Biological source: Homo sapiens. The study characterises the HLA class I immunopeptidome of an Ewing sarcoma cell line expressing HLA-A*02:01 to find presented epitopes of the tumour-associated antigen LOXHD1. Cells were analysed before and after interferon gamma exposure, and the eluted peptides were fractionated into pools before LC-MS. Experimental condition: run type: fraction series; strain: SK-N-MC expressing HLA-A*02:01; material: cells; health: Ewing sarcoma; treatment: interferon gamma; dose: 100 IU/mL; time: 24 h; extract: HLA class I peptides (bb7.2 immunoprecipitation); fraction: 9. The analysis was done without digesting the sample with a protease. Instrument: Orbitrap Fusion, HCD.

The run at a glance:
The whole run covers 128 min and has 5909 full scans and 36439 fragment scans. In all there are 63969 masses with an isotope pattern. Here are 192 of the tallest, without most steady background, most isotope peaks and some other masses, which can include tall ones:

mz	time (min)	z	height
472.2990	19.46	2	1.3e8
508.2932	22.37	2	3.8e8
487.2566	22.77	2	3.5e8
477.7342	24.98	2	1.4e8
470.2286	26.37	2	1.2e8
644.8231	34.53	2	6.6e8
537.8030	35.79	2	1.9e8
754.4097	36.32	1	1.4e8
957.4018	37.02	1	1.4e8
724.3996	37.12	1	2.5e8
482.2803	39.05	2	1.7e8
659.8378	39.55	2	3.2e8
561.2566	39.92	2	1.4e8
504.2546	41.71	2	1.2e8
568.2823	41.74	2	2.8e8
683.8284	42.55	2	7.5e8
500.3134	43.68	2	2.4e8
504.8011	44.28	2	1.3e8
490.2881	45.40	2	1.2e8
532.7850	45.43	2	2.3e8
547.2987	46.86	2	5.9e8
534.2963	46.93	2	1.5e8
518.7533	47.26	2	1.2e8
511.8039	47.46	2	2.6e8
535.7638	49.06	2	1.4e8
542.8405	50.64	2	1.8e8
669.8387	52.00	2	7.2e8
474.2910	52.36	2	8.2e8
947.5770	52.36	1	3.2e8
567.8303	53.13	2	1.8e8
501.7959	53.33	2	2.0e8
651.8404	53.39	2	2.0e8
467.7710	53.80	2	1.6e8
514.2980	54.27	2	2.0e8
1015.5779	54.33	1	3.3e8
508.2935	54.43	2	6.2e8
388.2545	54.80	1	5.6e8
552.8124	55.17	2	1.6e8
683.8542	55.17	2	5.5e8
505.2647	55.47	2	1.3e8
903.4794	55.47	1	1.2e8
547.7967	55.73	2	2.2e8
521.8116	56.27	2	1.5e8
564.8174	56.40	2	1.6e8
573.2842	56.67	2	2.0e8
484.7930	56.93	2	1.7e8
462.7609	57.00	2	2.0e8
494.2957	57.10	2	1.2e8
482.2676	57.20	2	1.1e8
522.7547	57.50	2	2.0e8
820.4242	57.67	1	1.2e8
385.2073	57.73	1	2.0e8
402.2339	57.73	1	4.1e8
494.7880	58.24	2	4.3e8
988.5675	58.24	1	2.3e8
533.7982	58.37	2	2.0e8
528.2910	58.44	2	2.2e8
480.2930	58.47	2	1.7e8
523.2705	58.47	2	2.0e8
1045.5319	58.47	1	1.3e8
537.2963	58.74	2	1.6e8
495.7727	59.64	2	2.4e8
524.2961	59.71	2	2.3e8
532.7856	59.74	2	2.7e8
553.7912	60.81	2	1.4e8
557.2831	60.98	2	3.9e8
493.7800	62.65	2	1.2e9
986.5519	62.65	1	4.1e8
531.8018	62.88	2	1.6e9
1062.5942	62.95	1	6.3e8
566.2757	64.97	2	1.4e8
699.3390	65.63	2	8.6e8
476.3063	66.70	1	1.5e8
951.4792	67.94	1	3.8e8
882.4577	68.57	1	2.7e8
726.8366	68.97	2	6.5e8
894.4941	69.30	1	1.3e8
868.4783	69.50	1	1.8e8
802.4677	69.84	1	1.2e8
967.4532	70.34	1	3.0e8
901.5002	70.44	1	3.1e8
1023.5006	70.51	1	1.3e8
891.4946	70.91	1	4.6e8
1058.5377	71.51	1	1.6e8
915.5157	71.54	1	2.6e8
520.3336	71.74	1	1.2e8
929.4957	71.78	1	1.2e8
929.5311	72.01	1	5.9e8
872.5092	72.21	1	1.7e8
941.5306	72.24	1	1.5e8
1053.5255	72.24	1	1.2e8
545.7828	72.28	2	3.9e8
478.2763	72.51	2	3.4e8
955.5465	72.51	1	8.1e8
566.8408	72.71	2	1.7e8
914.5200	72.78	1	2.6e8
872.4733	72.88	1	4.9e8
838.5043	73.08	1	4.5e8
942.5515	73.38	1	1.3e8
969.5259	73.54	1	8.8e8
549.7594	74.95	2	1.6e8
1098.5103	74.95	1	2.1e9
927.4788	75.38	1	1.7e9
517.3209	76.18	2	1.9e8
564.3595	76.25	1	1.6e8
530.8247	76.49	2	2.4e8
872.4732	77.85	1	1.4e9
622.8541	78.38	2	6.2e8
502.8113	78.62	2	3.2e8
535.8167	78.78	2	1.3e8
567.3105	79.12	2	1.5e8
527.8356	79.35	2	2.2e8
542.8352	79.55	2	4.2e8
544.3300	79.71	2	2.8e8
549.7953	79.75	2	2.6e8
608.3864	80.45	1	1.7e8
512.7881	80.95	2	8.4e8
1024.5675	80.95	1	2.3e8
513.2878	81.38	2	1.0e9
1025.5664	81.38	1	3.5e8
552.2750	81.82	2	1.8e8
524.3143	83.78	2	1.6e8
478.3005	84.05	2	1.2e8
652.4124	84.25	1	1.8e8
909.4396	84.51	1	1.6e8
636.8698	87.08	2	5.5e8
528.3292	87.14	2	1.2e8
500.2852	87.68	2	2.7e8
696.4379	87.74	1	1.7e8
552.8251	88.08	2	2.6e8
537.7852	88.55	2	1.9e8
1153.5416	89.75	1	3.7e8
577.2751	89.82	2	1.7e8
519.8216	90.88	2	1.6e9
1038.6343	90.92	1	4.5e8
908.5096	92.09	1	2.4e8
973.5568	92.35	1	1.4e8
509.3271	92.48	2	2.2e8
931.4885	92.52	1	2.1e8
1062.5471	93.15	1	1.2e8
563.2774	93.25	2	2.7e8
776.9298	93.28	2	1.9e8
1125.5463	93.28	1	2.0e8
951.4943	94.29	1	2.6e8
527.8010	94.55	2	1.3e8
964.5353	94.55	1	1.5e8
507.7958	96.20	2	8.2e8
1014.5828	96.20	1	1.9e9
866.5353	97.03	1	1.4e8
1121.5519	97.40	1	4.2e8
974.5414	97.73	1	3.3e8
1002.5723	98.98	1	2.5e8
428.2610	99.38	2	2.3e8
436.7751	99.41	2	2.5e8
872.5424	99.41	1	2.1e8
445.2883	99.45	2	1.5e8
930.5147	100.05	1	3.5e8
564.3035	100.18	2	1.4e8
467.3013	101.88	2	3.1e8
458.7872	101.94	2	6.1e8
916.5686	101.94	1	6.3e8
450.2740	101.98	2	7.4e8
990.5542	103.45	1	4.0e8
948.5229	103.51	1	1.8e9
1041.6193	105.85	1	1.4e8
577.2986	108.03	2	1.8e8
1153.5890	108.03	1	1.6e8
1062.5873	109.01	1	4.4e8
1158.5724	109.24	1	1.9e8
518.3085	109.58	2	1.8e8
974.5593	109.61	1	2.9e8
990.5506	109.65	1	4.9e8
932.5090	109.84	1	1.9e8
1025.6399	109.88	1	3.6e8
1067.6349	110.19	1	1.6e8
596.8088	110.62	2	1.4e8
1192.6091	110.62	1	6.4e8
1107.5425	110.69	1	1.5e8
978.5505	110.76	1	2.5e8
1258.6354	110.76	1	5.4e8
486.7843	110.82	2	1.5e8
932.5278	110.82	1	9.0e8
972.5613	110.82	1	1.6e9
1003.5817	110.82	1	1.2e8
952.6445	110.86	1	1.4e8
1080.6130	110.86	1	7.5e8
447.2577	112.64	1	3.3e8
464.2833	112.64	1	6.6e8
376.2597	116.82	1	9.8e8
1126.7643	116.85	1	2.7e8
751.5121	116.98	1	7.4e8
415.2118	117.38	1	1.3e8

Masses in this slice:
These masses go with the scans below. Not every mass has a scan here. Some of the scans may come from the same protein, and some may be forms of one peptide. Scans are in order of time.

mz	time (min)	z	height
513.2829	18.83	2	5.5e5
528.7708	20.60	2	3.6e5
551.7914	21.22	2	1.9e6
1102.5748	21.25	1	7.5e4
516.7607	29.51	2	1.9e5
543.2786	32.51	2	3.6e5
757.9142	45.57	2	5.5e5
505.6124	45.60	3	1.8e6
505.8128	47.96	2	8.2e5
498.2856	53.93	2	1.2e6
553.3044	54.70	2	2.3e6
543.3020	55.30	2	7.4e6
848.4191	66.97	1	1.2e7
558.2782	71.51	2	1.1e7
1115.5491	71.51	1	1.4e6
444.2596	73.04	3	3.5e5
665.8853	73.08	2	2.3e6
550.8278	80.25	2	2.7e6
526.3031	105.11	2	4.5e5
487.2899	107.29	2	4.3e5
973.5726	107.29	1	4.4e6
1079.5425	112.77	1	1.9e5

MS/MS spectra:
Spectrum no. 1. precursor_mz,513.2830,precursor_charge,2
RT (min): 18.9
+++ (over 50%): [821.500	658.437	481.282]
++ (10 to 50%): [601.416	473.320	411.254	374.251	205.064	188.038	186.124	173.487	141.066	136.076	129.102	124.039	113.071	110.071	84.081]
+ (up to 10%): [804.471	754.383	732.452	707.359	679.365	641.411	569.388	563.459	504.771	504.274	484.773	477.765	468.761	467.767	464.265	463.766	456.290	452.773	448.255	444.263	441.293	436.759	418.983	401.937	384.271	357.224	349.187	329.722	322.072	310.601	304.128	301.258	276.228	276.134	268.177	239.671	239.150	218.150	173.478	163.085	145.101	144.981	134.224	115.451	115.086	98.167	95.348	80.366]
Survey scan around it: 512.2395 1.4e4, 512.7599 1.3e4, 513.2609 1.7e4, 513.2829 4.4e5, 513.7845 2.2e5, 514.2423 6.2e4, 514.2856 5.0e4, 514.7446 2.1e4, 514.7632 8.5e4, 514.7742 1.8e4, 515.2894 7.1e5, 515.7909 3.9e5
Candidate: GM[Oxidation]YGKVRKA (confidence 99%)
Protein: Golgin subfamily A member 5 (GOLGA5, Q8TBA6)
Identified fragments: 218.150 -> y2, 374.251 -> y3, 473.320 -> y4, 601.416 -> y5, 658.437 -> y6, 329.722 -> y6^2+, 821.500 -> y7, 411.254 -> y7^2+, 484.773 -> y8^2+, 205.064 -> b2, 468.761 -> b8^2+, 357.224 -> y3-NH3, 456.290 -> y4-NH3, 641.411 -> y6-NH3, 804.471 -> y7-NH3, 452.773 -> y8-CH4SO^2+, 141.066 -> b2-CH4SO, 304.128 -> b3-CH4SO, 481.282 -> prec-CH4SO^2+, 504.274 -> prec-H2O^2+, 504.771 -> prec-NH3^2+, 186.124 -> int GK, 349.187 -> int YGK, 384.271 -> int KVR, 441.293 -> int GKVR, 448.255 -> int YGKV, 84.081 -> imm(K-NH3), 136.076 -> imm(Y)

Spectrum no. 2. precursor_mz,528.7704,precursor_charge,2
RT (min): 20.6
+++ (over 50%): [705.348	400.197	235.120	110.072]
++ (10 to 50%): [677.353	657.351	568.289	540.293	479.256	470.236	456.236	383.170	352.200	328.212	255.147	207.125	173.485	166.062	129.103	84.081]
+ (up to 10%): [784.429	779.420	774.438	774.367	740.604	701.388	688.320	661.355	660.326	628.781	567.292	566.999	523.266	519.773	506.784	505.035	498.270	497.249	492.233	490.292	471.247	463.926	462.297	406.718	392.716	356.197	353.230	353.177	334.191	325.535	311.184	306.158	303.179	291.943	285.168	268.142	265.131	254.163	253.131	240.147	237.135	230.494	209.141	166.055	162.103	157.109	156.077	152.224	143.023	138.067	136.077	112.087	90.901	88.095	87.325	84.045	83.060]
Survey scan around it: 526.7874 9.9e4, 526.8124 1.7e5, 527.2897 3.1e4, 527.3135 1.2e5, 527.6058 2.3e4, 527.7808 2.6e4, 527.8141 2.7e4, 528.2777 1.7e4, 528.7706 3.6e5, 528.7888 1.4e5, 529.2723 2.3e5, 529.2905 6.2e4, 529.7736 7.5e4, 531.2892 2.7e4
Candidate: RQDPAHPHV (confidence 99%)
Protein: WD repeat-containing protein 74 (WDR74, Q6RFH5)
Identified fragments: 255.147 -> y2, 352.200 -> y3, 657.351 -> y6, 285.168 -> b2, 400.197 -> b3, 497.249 -> b4, 568.289 -> b5, 705.348 -> b6, 353.177 -> b6^2+, 470.236 -> b8^2+, 237.135 -> y2-H2O, 334.191 -> y3-H2O, 471.247 -> y4-H2O, 268.142 -> b2-NH3, 383.170 -> b3-NH3, 688.320 -> b6-NH3, 540.293 -> a5, 677.353 -> a6, 519.773 -> prec-H2O^2+, 207.125 -> int HP-CO, 235.120 -> int HP, 306.158 -> int PAH, 84.045 -> imm(Q-NH3), 110.072 -> imm(H), 112.087 -> imm(R-NH3)

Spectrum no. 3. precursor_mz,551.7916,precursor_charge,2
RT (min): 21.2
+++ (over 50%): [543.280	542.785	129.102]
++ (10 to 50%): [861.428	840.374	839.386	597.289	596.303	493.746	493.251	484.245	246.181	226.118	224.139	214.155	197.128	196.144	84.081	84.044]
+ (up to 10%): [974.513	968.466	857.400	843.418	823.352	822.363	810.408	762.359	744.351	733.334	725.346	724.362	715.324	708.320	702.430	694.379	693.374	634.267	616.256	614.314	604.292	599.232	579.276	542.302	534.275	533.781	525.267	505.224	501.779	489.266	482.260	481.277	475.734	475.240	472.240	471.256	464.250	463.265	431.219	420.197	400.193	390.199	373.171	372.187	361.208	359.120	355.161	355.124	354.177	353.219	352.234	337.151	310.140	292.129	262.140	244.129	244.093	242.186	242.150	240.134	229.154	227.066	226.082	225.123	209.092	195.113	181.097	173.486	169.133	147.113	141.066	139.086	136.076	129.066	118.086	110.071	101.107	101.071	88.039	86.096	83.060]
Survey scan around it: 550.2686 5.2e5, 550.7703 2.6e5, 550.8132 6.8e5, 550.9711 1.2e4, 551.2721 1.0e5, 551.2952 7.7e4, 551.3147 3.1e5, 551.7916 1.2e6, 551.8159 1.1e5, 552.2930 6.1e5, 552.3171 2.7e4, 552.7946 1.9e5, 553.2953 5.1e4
Candidate: QLKEDQDKV (confidence 99%)
Protein: Structural maintenance of chromosomes protein 1A (SMC1A, Q14683)
Identified fragments: 118.086 -> y1, 246.181 -> y2, 361.208 -> y3, 489.266 -> y4, 604.292 -> y5, 733.334 -> y6, 861.428 -> y7, 431.219 -> y7^2+, 974.513 -> y8, 242.150 -> b2, 614.314 -> b5, 857.400 -> b7, 493.251 -> b8^2+, 229.154 -> y2-NH3, 471.256 -> y4-H2O, 472.240 -> y4-NH3, 715.324 -> y6-H2O, 843.418 -> y7-H2O, 224.139 -> b2-H2O, 225.123 -> b2-NH3, 352.234 -> b3-H2O, 353.219 -> b3-NH3, 481.277 -> b4-H2O, 482.260 -> b4-NH3, 596.303 -> b5-H2O, 597.289 -> b5-NH3, 724.362 -> b6-H2O, 725.346 -> b6-NH3, 839.386 -> b7-H2O, 840.374 -> b7-NH3, 420.197 -> b7-H2O^2+, 968.466 -> b8-NH3, 484.245 -> b8-H2O^2+, 101.071 -> a1, 214.155 -> a2, 542.785 -> prec-H2O^2+, 543.280 -> prec-NH3^2+, 242.186 -> int LK, 244.093 -> int DQ, 244.129 -> int DK, 355.161 -> int KED-H2O, 359.120 -> int DQD, 372.187 -> int QDK, 373.171 -> int KED, 84.044 -> imm(E-H2O), 84.081 -> imm(K-NH3), 86.096 -> imm(L/I), 88.039 -> imm(D), 101.107 -> imm(K)

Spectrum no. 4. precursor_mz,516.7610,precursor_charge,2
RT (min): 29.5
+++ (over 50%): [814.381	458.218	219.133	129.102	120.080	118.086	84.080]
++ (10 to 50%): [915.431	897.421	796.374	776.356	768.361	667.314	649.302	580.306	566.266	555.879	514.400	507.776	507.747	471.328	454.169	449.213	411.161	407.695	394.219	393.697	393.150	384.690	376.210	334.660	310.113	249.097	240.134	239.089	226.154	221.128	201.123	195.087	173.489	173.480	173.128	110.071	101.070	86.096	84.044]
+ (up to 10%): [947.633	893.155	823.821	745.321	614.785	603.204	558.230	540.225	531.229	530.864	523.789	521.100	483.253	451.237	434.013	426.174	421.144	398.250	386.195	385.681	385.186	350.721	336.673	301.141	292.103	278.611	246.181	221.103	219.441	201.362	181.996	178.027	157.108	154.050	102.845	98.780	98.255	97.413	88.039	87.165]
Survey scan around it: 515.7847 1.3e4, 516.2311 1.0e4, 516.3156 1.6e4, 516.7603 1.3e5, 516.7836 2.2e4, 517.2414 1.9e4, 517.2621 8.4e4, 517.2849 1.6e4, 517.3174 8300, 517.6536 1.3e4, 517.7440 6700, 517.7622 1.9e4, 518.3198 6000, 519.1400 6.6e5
Candidate: KQHGDTFTV (confidence 98%)
Protein: Cytochrome P450 7B1 (CYP7B1, O75881)
Identified fragments: 118.086 -> y1, 219.133 -> y2, 776.356 -> y7, 394.219 -> b3, 451.237 -> b4, 566.266 -> b5, 667.314 -> b6, 814.381 -> b7, 407.695 -> b7^2+, 915.431 -> b8, 458.218 -> b8^2+, 201.123 -> y2-H2O, 240.134 -> b2-NH3, 376.210 -> b3-H2O, 649.302 -> b6-H2O, 796.374 -> b7-H2O, 897.421 -> b8-H2O, 449.213 -> b8-H2O^2+, 507.747 -> prec-H2O^2+, 195.087 -> int HG, 310.113 -> int HGD, 411.161 -> int HGDT, 84.044 -> imm(Q-NH3), 84.080 -> imm(K-NH3), 88.039 -> imm(D), 101.070 -> imm(Q), 110.071 -> imm(H), 120.080 -> imm(F)

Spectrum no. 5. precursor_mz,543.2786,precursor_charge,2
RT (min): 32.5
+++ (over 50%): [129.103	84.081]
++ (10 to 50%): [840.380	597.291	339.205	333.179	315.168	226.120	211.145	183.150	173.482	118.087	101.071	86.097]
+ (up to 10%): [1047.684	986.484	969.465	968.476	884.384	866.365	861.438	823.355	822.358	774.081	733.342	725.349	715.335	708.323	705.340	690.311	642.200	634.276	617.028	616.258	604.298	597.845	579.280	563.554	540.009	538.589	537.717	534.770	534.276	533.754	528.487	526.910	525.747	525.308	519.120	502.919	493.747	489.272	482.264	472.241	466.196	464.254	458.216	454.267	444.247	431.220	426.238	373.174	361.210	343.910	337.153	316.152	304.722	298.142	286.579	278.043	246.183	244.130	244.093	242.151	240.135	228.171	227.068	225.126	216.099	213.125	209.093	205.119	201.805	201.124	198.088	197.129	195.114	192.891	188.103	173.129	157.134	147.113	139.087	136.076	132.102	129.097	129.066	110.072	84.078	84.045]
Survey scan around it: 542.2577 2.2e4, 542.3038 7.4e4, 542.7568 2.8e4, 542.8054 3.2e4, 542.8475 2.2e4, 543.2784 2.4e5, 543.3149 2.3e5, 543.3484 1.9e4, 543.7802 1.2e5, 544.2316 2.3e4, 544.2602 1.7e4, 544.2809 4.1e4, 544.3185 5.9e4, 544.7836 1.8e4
Compared with scan 3, this peptide measures about 17.03 Da lighter. Shared peaks include that scan's y1, y2, y3, y4, y5, y6, y7 and y7^2+. Shifted by that mass: that scan's b2 to 225.126, b5 to 597.291, b7 to 840.380.
Candidate: [Gln->pyro-Glu]-QLKEDQDKV (confidence 99%)
Protein: Structural maintenance of chromosomes protein 1A (SMC1A, Q14683)
Identified fragments: 118.087 -> y1, 246.183 -> y2, 361.210 -> y3, 489.272 -> y4, 604.298 -> y5, 733.342 -> y6, 861.438 -> y7, 431.220 -> y7^2+, 225.126 -> b2, 482.264 -> b4, 597.291 -> b5, 725.349 -> b6, 840.380 -> b7, 968.476 -> b8, 228.171 -> y2-H2O, 472.241 -> y4-NH3, 715.335 -> y6-H2O, 464.254 -> b4-H2O, 579.280 -> b5-H2O, 708.323 -> b6-NH3, 823.355 -> b7-NH3, 84.045 -> a1, 197.129 -> a2, 454.267 -> a4, 534.276 -> prec-H2O^2+, 534.770 -> prec-NH3^2+, 373.174 -> int KED, 84.081 -> imm(K-NH3), 86.097 -> imm(L/I), 101.071 -> imm(Q)

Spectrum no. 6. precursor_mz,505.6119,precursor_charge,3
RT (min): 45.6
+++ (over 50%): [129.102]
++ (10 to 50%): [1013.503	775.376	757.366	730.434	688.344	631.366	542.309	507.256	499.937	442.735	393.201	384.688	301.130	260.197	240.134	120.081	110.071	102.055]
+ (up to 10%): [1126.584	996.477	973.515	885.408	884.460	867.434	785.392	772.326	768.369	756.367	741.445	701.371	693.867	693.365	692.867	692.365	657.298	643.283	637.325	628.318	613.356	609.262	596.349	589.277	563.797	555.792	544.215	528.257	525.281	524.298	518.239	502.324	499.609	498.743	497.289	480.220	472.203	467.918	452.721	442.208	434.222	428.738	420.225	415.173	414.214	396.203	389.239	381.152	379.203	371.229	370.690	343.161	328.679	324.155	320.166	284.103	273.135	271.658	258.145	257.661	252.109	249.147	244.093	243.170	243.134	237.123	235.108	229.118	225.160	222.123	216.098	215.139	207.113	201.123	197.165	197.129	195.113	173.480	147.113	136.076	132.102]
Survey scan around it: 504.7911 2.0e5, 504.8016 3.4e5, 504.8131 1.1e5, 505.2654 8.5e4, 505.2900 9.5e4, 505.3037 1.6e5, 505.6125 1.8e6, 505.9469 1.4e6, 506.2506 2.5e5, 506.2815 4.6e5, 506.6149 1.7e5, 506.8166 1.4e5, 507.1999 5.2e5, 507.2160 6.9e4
Candidate: KLYHNEVEIEKL (confidence 99%)
Protein: Structural maintenance of chromosomes protein 1A (SMC1A, Q14683)
Identified fragments: 132.102 -> y1, 260.197 -> y2, 389.239 -> y3, 502.324 -> y4, 631.366 -> y5, 730.434 -> y6, 973.515 -> y8, 555.792 -> y9^2+, 637.325 -> y10^2+, 693.867 -> y11^2+, 542.309 -> b4, 271.658 -> b4^2+, 328.679 -> b5^2+, 785.392 -> b6, 393.201 -> b6^2+, 884.460 -> b7, 442.735 -> b7^2+, 1013.503 -> b8, 507.256 -> b8^2+, 1126.584 -> b9, 563.797 -> b9^2+, 628.318 -> b10^2+, 692.365 -> b11^2+, 243.170 -> y2-NH3, 371.229 -> y3-H2O, 613.356 -> y5-H2O, 225.160 -> b2-NH3, 524.298 -> b4-H2O, 525.281 -> b4-NH3, 320.166 -> b5-NH3^2+, 768.369 -> b6-NH3, 384.688 -> b6-NH3^2+, 867.434 -> b7-NH3, 434.222 -> b7-NH3^2+, 996.477 -> b8-NH3, 498.743 -> b8-NH3^2+, 499.609 -> prec-H2O^3+, 499.937 -> prec-NH3^3+, 201.123 -> int EV-CO, 215.139 -> int EI-CO, 216.098 -> int NE-CO, 229.118 -> int EV, 240.134 -> int EK-H2O, 243.134 -> int EI, 244.093 -> int NE, 252.109 -> int HN, 258.145 -> int EK, 273.135 -> int YH-CO, 301.130 -> int YH, 343.161 -> int NEV, 381.152 -> int HNE, 414.214 -> int LYH, 415.173 -> int YHN, 472.203 -> int NEVE, 480.220 -> int HNEV, 528.257 -> int LYHN, 544.215 -> int YHNE, 102.055 -> imm(E), 110.071 -> imm(H), 136.076 -> imm(Y), 692.867 -> b11^2+ 13C, 693.365 -> b11^2+ 13C2
Probably co-isolated: RVM[Oxidation]DAVSFA, charge 2, m/z 506.25; its peaks: 237.123 -> y2, 324.155 -> y3, 518.239 -> b4, 589.277 -> b5, 688.344 -> b6, 775.376 -> b7

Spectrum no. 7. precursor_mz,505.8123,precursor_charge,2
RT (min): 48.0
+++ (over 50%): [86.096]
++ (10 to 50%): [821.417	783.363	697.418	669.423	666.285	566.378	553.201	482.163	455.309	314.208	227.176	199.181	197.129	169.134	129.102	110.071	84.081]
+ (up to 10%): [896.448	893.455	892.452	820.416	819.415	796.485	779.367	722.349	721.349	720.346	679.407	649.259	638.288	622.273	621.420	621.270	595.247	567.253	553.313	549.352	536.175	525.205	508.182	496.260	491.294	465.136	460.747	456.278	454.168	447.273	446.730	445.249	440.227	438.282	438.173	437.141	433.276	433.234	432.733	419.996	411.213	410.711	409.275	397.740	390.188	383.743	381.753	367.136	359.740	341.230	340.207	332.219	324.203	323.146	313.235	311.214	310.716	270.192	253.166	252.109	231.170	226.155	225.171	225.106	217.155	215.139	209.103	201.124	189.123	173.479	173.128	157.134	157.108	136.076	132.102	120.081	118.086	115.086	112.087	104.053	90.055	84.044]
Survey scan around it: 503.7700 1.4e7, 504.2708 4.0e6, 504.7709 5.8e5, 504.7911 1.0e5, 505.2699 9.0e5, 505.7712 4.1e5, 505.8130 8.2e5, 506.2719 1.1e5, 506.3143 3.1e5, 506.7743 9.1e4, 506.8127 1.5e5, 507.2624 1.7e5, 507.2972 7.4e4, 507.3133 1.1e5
Candidate: RIAPKMPVV (confidence 99%)
Protein: Zinc finger and BTB domain-containing protein 5 (ZBTB5, O15062)
Identified fragments: 118.086 -> y1, 217.155 -> y2, 314.208 -> y3, 445.249 -> y4, 270.192 -> b2, 341.230 -> b3, 438.282 -> b4, 566.378 -> b5, 697.418 -> b6, 397.740 -> b7^2+, 447.273 -> b8^2+, 253.166 -> b2-NH3, 324.203 -> b3-NH3, 549.352 -> b5-NH3, 679.407 -> b6-H2O, 340.207 -> b6-H2O^2+, 313.235 -> a3, 669.423 -> a6, 84.081 -> imm(K-NH3), 86.096 -> imm(L/I), 104.053 -> imm(M), 112.087 -> imm(R-NH3)
Probably co-isolated: IIDDNHAIV, charge 2, m/z 505.27; its peaks: 227.176 -> b2, 231.170 -> y2, 553.313 -> y5, 779.367 -> b7, 783.363 -> y7, 892.452 -> b8, 896.448 -> y8

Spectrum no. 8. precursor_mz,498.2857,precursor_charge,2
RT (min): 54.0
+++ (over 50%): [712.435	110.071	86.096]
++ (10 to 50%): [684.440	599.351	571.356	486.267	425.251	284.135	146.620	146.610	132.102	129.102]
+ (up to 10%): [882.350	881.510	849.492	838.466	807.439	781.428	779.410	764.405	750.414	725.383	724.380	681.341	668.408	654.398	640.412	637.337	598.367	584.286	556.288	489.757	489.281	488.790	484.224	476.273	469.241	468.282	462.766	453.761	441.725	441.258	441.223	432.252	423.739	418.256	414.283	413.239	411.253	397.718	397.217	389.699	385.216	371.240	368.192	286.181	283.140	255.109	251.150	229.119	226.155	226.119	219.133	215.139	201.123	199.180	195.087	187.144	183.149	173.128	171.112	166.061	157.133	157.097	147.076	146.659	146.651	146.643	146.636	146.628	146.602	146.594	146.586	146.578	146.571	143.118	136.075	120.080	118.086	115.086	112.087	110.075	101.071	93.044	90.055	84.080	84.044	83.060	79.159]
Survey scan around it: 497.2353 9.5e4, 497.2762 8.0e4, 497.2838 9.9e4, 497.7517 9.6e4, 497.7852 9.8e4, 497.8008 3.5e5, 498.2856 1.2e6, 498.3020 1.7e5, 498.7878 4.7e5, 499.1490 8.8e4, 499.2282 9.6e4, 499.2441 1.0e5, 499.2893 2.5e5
Candidate: TLRDLIHGA (confidence 99%)
Protein: Structural maintenance of chromosomes protein 1A (SMC1A, Q14683)
Identified fragments: 90.055 -> y1, 147.076 -> y2, 284.135 -> y3, 397.217 -> y4, 781.428 -> y7, 215.139 -> b2, 371.240 -> b3, 486.267 -> b4, 599.351 -> b5, 712.435 -> b6, 849.492 -> b7, 425.251 -> b7^2+, 453.761 -> b8^2+, 764.405 -> y7-NH3, 469.241 -> b4-NH3, 187.144 -> a2, 571.356 -> a5, 684.440 -> a6, 489.281 -> prec-H2O^2+, 195.087 -> int HG, 201.123 -> int DL-CO, 229.119 -> int DL, 251.150 -> int IH, 86.096 -> imm(L/I), 110.071 -> imm(H), 112.087 -> imm(R-NH3)

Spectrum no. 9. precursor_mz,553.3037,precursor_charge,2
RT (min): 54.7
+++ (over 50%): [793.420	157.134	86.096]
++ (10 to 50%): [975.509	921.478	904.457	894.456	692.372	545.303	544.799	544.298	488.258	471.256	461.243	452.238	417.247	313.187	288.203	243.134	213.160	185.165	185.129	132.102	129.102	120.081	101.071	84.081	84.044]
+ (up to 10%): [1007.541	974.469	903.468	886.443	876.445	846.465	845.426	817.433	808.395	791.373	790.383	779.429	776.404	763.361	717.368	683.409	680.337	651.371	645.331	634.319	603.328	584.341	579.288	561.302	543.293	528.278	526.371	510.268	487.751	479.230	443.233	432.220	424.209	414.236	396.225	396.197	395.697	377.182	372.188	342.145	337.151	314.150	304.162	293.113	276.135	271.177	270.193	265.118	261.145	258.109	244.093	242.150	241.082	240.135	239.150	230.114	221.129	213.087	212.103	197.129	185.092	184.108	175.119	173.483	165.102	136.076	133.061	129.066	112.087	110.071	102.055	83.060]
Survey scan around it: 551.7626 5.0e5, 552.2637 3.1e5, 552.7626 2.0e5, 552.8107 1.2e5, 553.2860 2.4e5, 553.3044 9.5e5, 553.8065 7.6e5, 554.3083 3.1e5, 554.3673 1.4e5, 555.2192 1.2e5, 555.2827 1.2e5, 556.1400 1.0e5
Candidate: ALQTFQERL (confidence 99%)
Protein: Golgin subfamily A member 5 (GOLGA5, Q8TBA6)
Identified fragments: 132.102 -> y1, 288.203 -> y2, 417.247 -> y3, 545.303 -> y4, 692.372 -> y5, 793.420 -> y6, 921.478 -> y7, 461.243 -> y7^2+, 185.129 -> b2, 313.187 -> b3, 414.236 -> b4, 561.302 -> b5, 270.193 -> y2-H2O, 271.177 -> y2-NH3, 528.278 -> y4-NH3, 903.468 -> y7-H2O, 904.457 -> y7-NH3, 452.238 -> y7-H2O^2+, 396.225 -> b4-H2O, 543.293 -> b5-H2O, 157.134 -> a2, 544.298 -> prec-H2O^2+, 212.103 -> int QT-H2O, 230.114 -> int QT, 242.150 -> int LQ, 258.109 -> int QE, 276.135 -> int FQ, 377.182 -> int QTF, 84.044 -> imm(E-H2O), 86.096 -> imm(L/I), 101.071 -> imm(Q), 102.055 -> imm(E), 112.087 -> imm(R-NH3), 120.081 -> imm(F), 544.799 -> prec-H2O^2+ 13C

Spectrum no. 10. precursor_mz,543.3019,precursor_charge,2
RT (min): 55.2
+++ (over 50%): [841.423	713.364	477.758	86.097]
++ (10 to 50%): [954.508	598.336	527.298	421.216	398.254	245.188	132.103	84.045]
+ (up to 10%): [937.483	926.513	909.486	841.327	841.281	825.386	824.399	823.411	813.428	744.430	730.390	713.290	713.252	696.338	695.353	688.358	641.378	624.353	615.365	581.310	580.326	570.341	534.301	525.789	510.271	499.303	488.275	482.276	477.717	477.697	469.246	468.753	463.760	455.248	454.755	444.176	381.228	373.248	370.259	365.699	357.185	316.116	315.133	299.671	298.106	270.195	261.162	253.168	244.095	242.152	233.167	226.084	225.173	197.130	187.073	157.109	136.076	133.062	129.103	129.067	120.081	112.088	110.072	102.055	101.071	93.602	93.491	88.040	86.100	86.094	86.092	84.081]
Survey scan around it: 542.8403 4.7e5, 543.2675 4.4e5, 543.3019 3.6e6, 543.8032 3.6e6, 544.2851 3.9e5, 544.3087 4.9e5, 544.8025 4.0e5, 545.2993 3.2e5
Candidate: RLQEADQLL (confidence 99%)
Protein: Golgin subfamily A member 5 (GOLGA5, Q8TBA6)
Identified fragments: 132.103 -> y1, 245.188 -> y2, 373.248 -> y3, 488.275 -> y4, 688.358 -> y6, 270.195 -> b2, 398.254 -> b3, 527.298 -> b4, 598.336 -> b5, 299.671 -> b5^2+, 713.364 -> b6, 357.185 -> b6^2+, 841.423 -> b7, 421.216 -> b7^2+, 954.508 -> b8, 477.758 -> b8^2+, 253.168 -> b2-NH3, 381.228 -> b3-NH3, 510.271 -> b4-NH3, 580.326 -> b5-H2O, 581.310 -> b5-NH3, 695.353 -> b6-H2O, 696.338 -> b6-NH3, 823.411 -> b7-H2O, 824.399 -> b7-NH3, 937.483 -> b8-NH3, 468.753 -> b8-H2O^2+, 469.246 -> b8-NH3^2+, 370.259 -> a3, 499.303 -> a4, 570.341 -> a5, 813.428 -> a7, 926.513 -> a8, 534.301 -> prec-H2O^2+, 187.073 -> int AD, 242.152 -> int LQ, 244.095 -> int DQ, 298.106 -> int EAD-H2O, 315.133 -> int ADQ, 316.116 -> int EAD, 444.176 -> int QEAD, 84.045 -> imm(E-H2O), 86.097 -> imm(L/I), 88.040 -> imm(D), 101.071 -> imm(Q), 102.055 -> imm(E), 112.088 -> imm(R-NH3)

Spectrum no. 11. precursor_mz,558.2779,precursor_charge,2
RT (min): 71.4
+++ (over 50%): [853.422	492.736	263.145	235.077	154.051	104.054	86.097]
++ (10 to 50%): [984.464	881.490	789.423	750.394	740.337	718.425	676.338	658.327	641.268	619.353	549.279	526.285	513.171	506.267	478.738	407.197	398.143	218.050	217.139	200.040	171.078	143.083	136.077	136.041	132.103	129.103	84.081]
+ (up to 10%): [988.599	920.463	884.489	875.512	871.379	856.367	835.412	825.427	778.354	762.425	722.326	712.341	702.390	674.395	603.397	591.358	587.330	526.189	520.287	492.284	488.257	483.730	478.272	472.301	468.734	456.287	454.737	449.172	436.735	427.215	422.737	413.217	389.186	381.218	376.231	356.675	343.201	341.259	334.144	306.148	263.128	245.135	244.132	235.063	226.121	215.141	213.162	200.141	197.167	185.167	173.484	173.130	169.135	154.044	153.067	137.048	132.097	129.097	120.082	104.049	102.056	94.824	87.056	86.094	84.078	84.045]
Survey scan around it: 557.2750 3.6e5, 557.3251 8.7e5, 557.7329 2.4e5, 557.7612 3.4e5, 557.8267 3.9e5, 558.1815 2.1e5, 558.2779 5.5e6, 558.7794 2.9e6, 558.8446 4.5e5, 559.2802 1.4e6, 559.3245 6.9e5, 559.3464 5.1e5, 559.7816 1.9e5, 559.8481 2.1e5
Candidate: SM[Oxidation]YDKVLML (confidence 99%)
Protein: General transcription factor 3C polypeptide 5 (GTF3C5, Q9Y5Q8)
Identified fragments: 132.103 -> y1, 263.145 -> y2, 376.231 -> y3, 603.397 -> y5, 718.425 -> y6, 881.490 -> y7, 235.077 -> b2, 398.143 -> b3, 513.171 -> b4, 641.268 -> b5, 740.337 -> b6, 853.422 -> b7, 427.215 -> b7^2+, 984.464 -> b8, 492.736 -> b8^2+, 245.135 -> y2-H2O, 171.078 -> b2-CH4SO, 334.144 -> b3-CH4SO, 449.172 -> b4-CH4SO, 676.338 -> b6-CH4SO, 722.326 -> b6-H2O, 789.423 -> b7-CH4SO, 835.412 -> b7-H2O, 920.463 -> b8-CH4SO, 483.730 -> b8-H2O^2+, 712.341 -> a6, 825.427 -> a7, 526.285 -> prec-CH4SO^2+, 549.279 -> prec-H2O^2+, 185.167 -> int VL-CO, 213.162 -> int VL, 244.132 -> int DK, 341.259 -> int KVL, 343.201 -> int DKV, 407.197 -> int YDK, 456.287 -> int DKVL, 472.301 -> int KVLM, 506.267 -> int YDKV, 84.081 -> imm(K-NH3), 86.097 -> imm(L/I), 104.054 -> imm(M), 136.077 -> imm(Y)

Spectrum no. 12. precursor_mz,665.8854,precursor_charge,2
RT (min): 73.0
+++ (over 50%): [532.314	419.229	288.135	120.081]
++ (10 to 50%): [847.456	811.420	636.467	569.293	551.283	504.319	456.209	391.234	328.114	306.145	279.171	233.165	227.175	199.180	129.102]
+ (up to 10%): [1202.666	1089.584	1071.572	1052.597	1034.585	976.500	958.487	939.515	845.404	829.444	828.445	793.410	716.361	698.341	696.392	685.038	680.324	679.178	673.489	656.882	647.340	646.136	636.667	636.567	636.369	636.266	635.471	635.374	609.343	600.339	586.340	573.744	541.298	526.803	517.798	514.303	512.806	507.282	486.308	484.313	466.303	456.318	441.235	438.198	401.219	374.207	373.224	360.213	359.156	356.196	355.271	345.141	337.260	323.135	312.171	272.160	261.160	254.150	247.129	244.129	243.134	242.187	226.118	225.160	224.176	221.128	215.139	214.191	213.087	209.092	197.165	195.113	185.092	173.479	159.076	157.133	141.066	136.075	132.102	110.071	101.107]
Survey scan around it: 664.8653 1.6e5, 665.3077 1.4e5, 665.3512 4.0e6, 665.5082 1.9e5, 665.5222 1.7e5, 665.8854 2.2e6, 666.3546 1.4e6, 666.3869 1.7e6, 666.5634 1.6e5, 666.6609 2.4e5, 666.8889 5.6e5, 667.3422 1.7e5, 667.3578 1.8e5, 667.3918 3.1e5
Candidate: KLLEPDDKLFI (confidence 99%)
Protein: Phospholipid-transporting ATPase VD (ATP10D, Q9P241)
Identified fragments: 132.102 -> y1, 279.171 -> y2, 635.374 -> y5, 847.456 -> y7, 976.500 -> y8, 1089.584 -> y9, 1202.666 -> y10, 242.187 -> b2, 355.271 -> b3, 484.313 -> b4, 696.392 -> b6, 811.420 -> b7, 939.515 -> b8, 1052.597 -> b9, 526.803 -> b9^2+, 600.339 -> b10^2+, 261.160 -> y2-H2O, 829.444 -> y7-H2O, 958.487 -> y8-H2O, 1071.572 -> y9-H2O, 224.176 -> b2-H2O, 225.160 -> b2-NH3, 337.260 -> b3-H2O, 466.303 -> b4-H2O, 793.410 -> b7-H2O, 1034.585 -> b9-H2O, 517.798 -> b9-H2O^2+, 101.107 -> a1, 214.191 -> a2, 456.318 -> a4, 656.882 -> prec-H2O^2+, 328.114 -> int PDD, 359.156 -> int DDK, 456.209 -> int PDDK, 569.293 -> int PDDKL, 716.361 -> int PDDKLF, 120.081 -> imm(F)

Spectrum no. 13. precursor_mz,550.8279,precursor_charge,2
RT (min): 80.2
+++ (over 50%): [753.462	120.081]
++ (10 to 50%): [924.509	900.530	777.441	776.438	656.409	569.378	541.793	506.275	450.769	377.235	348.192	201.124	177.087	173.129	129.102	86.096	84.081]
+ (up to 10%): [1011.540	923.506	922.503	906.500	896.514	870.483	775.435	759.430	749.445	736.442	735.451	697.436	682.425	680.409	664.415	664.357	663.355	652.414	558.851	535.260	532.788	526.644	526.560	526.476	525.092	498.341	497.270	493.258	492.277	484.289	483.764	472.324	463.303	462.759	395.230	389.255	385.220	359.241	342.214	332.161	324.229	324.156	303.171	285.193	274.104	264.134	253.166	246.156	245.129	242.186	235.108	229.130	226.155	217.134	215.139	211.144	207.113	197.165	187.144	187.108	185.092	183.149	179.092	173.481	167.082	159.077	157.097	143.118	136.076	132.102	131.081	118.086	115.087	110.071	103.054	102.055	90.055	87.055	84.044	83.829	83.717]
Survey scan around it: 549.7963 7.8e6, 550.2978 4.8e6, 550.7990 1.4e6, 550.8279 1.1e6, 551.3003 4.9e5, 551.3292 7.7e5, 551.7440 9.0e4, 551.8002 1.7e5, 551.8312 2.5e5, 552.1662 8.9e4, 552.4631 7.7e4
Candidate: SLFPSPILRA (confidence 99%)
Protein: Phospholipid-transporting ATPase VD (ATP10D, Q9P241)
Identified fragments: 90.055 -> y1, 246.156 -> y2, 359.241 -> y3, 472.324 -> y4, 569.378 -> y5, 285.193 -> y5^2+, 656.409 -> y6, 753.462 -> y7, 377.235 -> y7^2+, 900.530 -> y8, 450.769 -> y8^2+, 201.124 -> b2, 348.192 -> b3, 229.130 -> y2-NH3, 342.214 -> y3-NH3, 735.451 -> y7-H2O, 736.442 -> y7-NH3, 173.129 -> a2, 157.097 -> int PS-CO, 167.082 -> int PS-H2O, 183.149 -> int PI-CO, 185.092 -> int PS, 211.144 -> int PI, 217.134 -> int FP-CO, 245.129 -> int FP, 324.229 -> int PIL, 332.161 -> int FPS, 395.230 -> int PSPI, 664.415 -> int PSPILR, 86.096 -> imm(L/I), 120.081 -> imm(F)
Probably co-isolated: KLFSEGLFSA, charge 2, m/z 549.80; its peaks: 177.087 -> y2, 242.186 -> b2, 324.156 -> y3, 389.255 -> b3, 775.435 -> b7, 922.503 -> b8

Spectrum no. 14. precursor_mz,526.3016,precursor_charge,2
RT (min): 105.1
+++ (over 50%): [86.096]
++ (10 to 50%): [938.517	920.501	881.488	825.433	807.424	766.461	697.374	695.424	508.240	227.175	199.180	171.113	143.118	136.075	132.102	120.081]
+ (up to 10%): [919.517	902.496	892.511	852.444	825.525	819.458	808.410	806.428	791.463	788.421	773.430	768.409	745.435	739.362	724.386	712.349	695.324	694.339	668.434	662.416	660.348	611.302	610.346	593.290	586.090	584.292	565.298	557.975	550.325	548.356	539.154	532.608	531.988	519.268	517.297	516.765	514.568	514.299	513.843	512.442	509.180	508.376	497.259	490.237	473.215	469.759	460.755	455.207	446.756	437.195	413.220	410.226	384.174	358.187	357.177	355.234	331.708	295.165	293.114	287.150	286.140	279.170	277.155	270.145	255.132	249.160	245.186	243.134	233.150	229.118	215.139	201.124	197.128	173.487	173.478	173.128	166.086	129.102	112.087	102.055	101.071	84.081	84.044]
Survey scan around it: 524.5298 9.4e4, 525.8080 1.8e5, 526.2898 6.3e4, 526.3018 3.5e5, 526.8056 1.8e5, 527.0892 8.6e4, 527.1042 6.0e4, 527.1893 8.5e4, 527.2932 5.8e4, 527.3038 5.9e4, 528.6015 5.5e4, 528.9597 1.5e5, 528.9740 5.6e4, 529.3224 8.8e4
Candidate: GLDAFRIFL (confidence 99%)
Protein: Regulator of G-protein signaling 21 (RGS21, Q2M5E4)
Identified fragments: 132.102 -> y1, 279.170 -> y2, 548.356 -> y4, 695.424 -> y5, 766.461 -> y6, 881.488 -> y7, 171.113 -> b2, 286.140 -> b3, 357.177 -> b4, 660.348 -> b6, 773.430 -> b7, 920.501 -> b8, 460.755 -> b8^2+, 902.496 -> b8-H2O, 143.118 -> a2, 745.435 -> a7, 517.297 -> prec-H2O^2+, 201.124 -> int LD-CO, 229.118 -> int LD, 490.237 -> int DAFR, 86.096 -> imm(L/I), 112.087 -> imm(R-NH3), 120.081 -> imm(F)

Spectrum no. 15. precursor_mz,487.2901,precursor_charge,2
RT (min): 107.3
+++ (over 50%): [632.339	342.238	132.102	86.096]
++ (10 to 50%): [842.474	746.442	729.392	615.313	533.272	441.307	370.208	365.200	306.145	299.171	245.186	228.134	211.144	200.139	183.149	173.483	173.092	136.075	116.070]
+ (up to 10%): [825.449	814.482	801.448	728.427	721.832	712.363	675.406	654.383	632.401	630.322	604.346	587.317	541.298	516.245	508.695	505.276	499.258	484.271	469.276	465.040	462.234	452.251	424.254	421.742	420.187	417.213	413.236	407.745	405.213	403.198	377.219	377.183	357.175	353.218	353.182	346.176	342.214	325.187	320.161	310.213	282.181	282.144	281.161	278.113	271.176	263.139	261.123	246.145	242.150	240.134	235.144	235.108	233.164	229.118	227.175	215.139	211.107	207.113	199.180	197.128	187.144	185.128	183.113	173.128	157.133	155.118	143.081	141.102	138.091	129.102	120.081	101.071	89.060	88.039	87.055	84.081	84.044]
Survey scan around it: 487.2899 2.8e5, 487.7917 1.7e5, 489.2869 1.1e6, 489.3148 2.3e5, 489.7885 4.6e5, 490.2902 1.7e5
Candidate: NLAAYVPLL (confidence 99%)
Protein: Tuberin (TSC2, P49815)
Identified fragments: 132.102 -> y1, 245.186 -> y2, 342.238 -> y3, 441.307 -> y4, 675.406 -> y6, 746.442 -> y7, 228.134 -> b2, 299.171 -> b3, 370.208 -> b4, 533.272 -> b5, 632.339 -> b6, 729.392 -> b7, 842.474 -> b8, 227.175 -> y2-H2O, 211.107 -> b2-NH3, 281.161 -> b3-H2O, 282.144 -> b3-NH3, 353.182 -> b4-NH3, 516.245 -> b5-NH3, 615.313 -> b6-NH3, 712.363 -> b7-NH3, 825.449 -> b8-NH3, 87.055 -> a1, 200.139 -> a2, 271.176 -> a3, 342.214 -> a4, 505.276 -> a5, 604.346 -> a6, 814.482 -> a8, 143.081 -> int AA, 157.133 -> int LA-CO, 183.149 -> int PL-CO, 185.128 -> int LA, 197.128 -> int VP, 207.113 -> int AY-CO, 211.144 -> int PL, 235.108 -> int AY, 235.144 -> int YV-CO, 263.139 -> int YV, 306.145 -> int AAY, 310.213 -> int VPL, 405.213 -> int AAYV, 86.096 -> imm(L/I), 136.075 -> imm(Y)

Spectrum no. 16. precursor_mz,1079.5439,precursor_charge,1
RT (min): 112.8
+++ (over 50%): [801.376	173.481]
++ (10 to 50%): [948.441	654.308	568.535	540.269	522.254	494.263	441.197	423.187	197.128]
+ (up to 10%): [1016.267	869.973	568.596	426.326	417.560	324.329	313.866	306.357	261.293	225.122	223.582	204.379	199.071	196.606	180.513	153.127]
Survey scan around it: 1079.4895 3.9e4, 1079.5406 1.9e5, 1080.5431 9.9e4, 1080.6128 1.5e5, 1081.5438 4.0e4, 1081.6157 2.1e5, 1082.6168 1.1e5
Candidate: [Gln->pyro-Glu]-QLDTVNFFL (confidence 99%)
Protein: Spatacsin (SPG11, Q96JI7)
Identified fragments: 225.122 -> b2, 441.197 -> b4, 540.269 -> b5, 654.308 -> b6, 801.376 -> b7, 948.441 -> b8, 423.187 -> b4-H2O, 522.254 -> b5-H2O, 197.128 -> a2

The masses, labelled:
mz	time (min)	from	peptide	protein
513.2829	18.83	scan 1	GM[Oxidation]YGKVRKA	GOLGA5
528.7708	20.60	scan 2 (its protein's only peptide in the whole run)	RQDPAHPHV	WDR74 (rests on one peptide)
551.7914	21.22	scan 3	QLKEDQDKV	SMC1A
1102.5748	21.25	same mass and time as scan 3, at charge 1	QLKEDQDKV	SMC1A
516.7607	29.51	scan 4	KQHGDTFTV	CYP7B1
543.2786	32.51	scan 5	[Gln->pyro-Glu]-QLKEDQDKV	SMC1A
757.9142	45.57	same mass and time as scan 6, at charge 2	KLYHNEVEIEKL	SMC1A
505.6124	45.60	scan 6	KLYHNEVEIEKL	SMC1A
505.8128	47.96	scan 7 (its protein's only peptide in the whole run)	RIAPKMPVV	ZBTB5 (rests on one peptide)
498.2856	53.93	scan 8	TLRDLIHGA	SMC1A
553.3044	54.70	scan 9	ALQTFQERL	GOLGA5
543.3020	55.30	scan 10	RLQEADQLL	GOLGA5
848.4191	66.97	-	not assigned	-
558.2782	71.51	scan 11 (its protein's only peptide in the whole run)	SM[Oxidation]YDKVLML	GTF3C5 (rests on one peptide)
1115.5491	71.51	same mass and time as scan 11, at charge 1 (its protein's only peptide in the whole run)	SM[Oxidation]YDKVLML	GTF3C5 (rests on one peptide)
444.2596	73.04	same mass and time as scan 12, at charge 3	KLLEPDDKLFI	ATP10D
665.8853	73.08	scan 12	KLLEPDDKLFI	ATP10D
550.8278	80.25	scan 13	SLFPSPILRA	ATP10D
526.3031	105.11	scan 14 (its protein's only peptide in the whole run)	GLDAFRIFL	RGS21 (rests on one peptide)
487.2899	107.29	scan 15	NLAAYVPLL	TSC2
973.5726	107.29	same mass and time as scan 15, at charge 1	NLAAYVPLL	TSC2
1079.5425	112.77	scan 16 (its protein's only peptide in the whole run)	[Gln->pyro-Glu]-QLDTVNFFL	SPG11 (rests on one peptide)

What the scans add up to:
- Scans 1, 9 and 10: 3 peptides of Golgin subfamily A member 5 (GOLGA5, Q8TBA6). These scans cover residues 307-315, 346-354 and 668-676 of its 731 residues.
- Scans 3, 5, 6 and 8: 3 peptides of Structural maintenance of chromosomes protein 1A (SMC1A, Q14683). These scans cover residues 60-68, 227-238 and 827-835 of its 1233 residues.
- Scans 12 and 13: 2 peptides of Phospholipid-transporting ATPase VD (ATP10D, Q9P241). These scans cover residues 935-945 and 1323-1332 of its 1426 residues.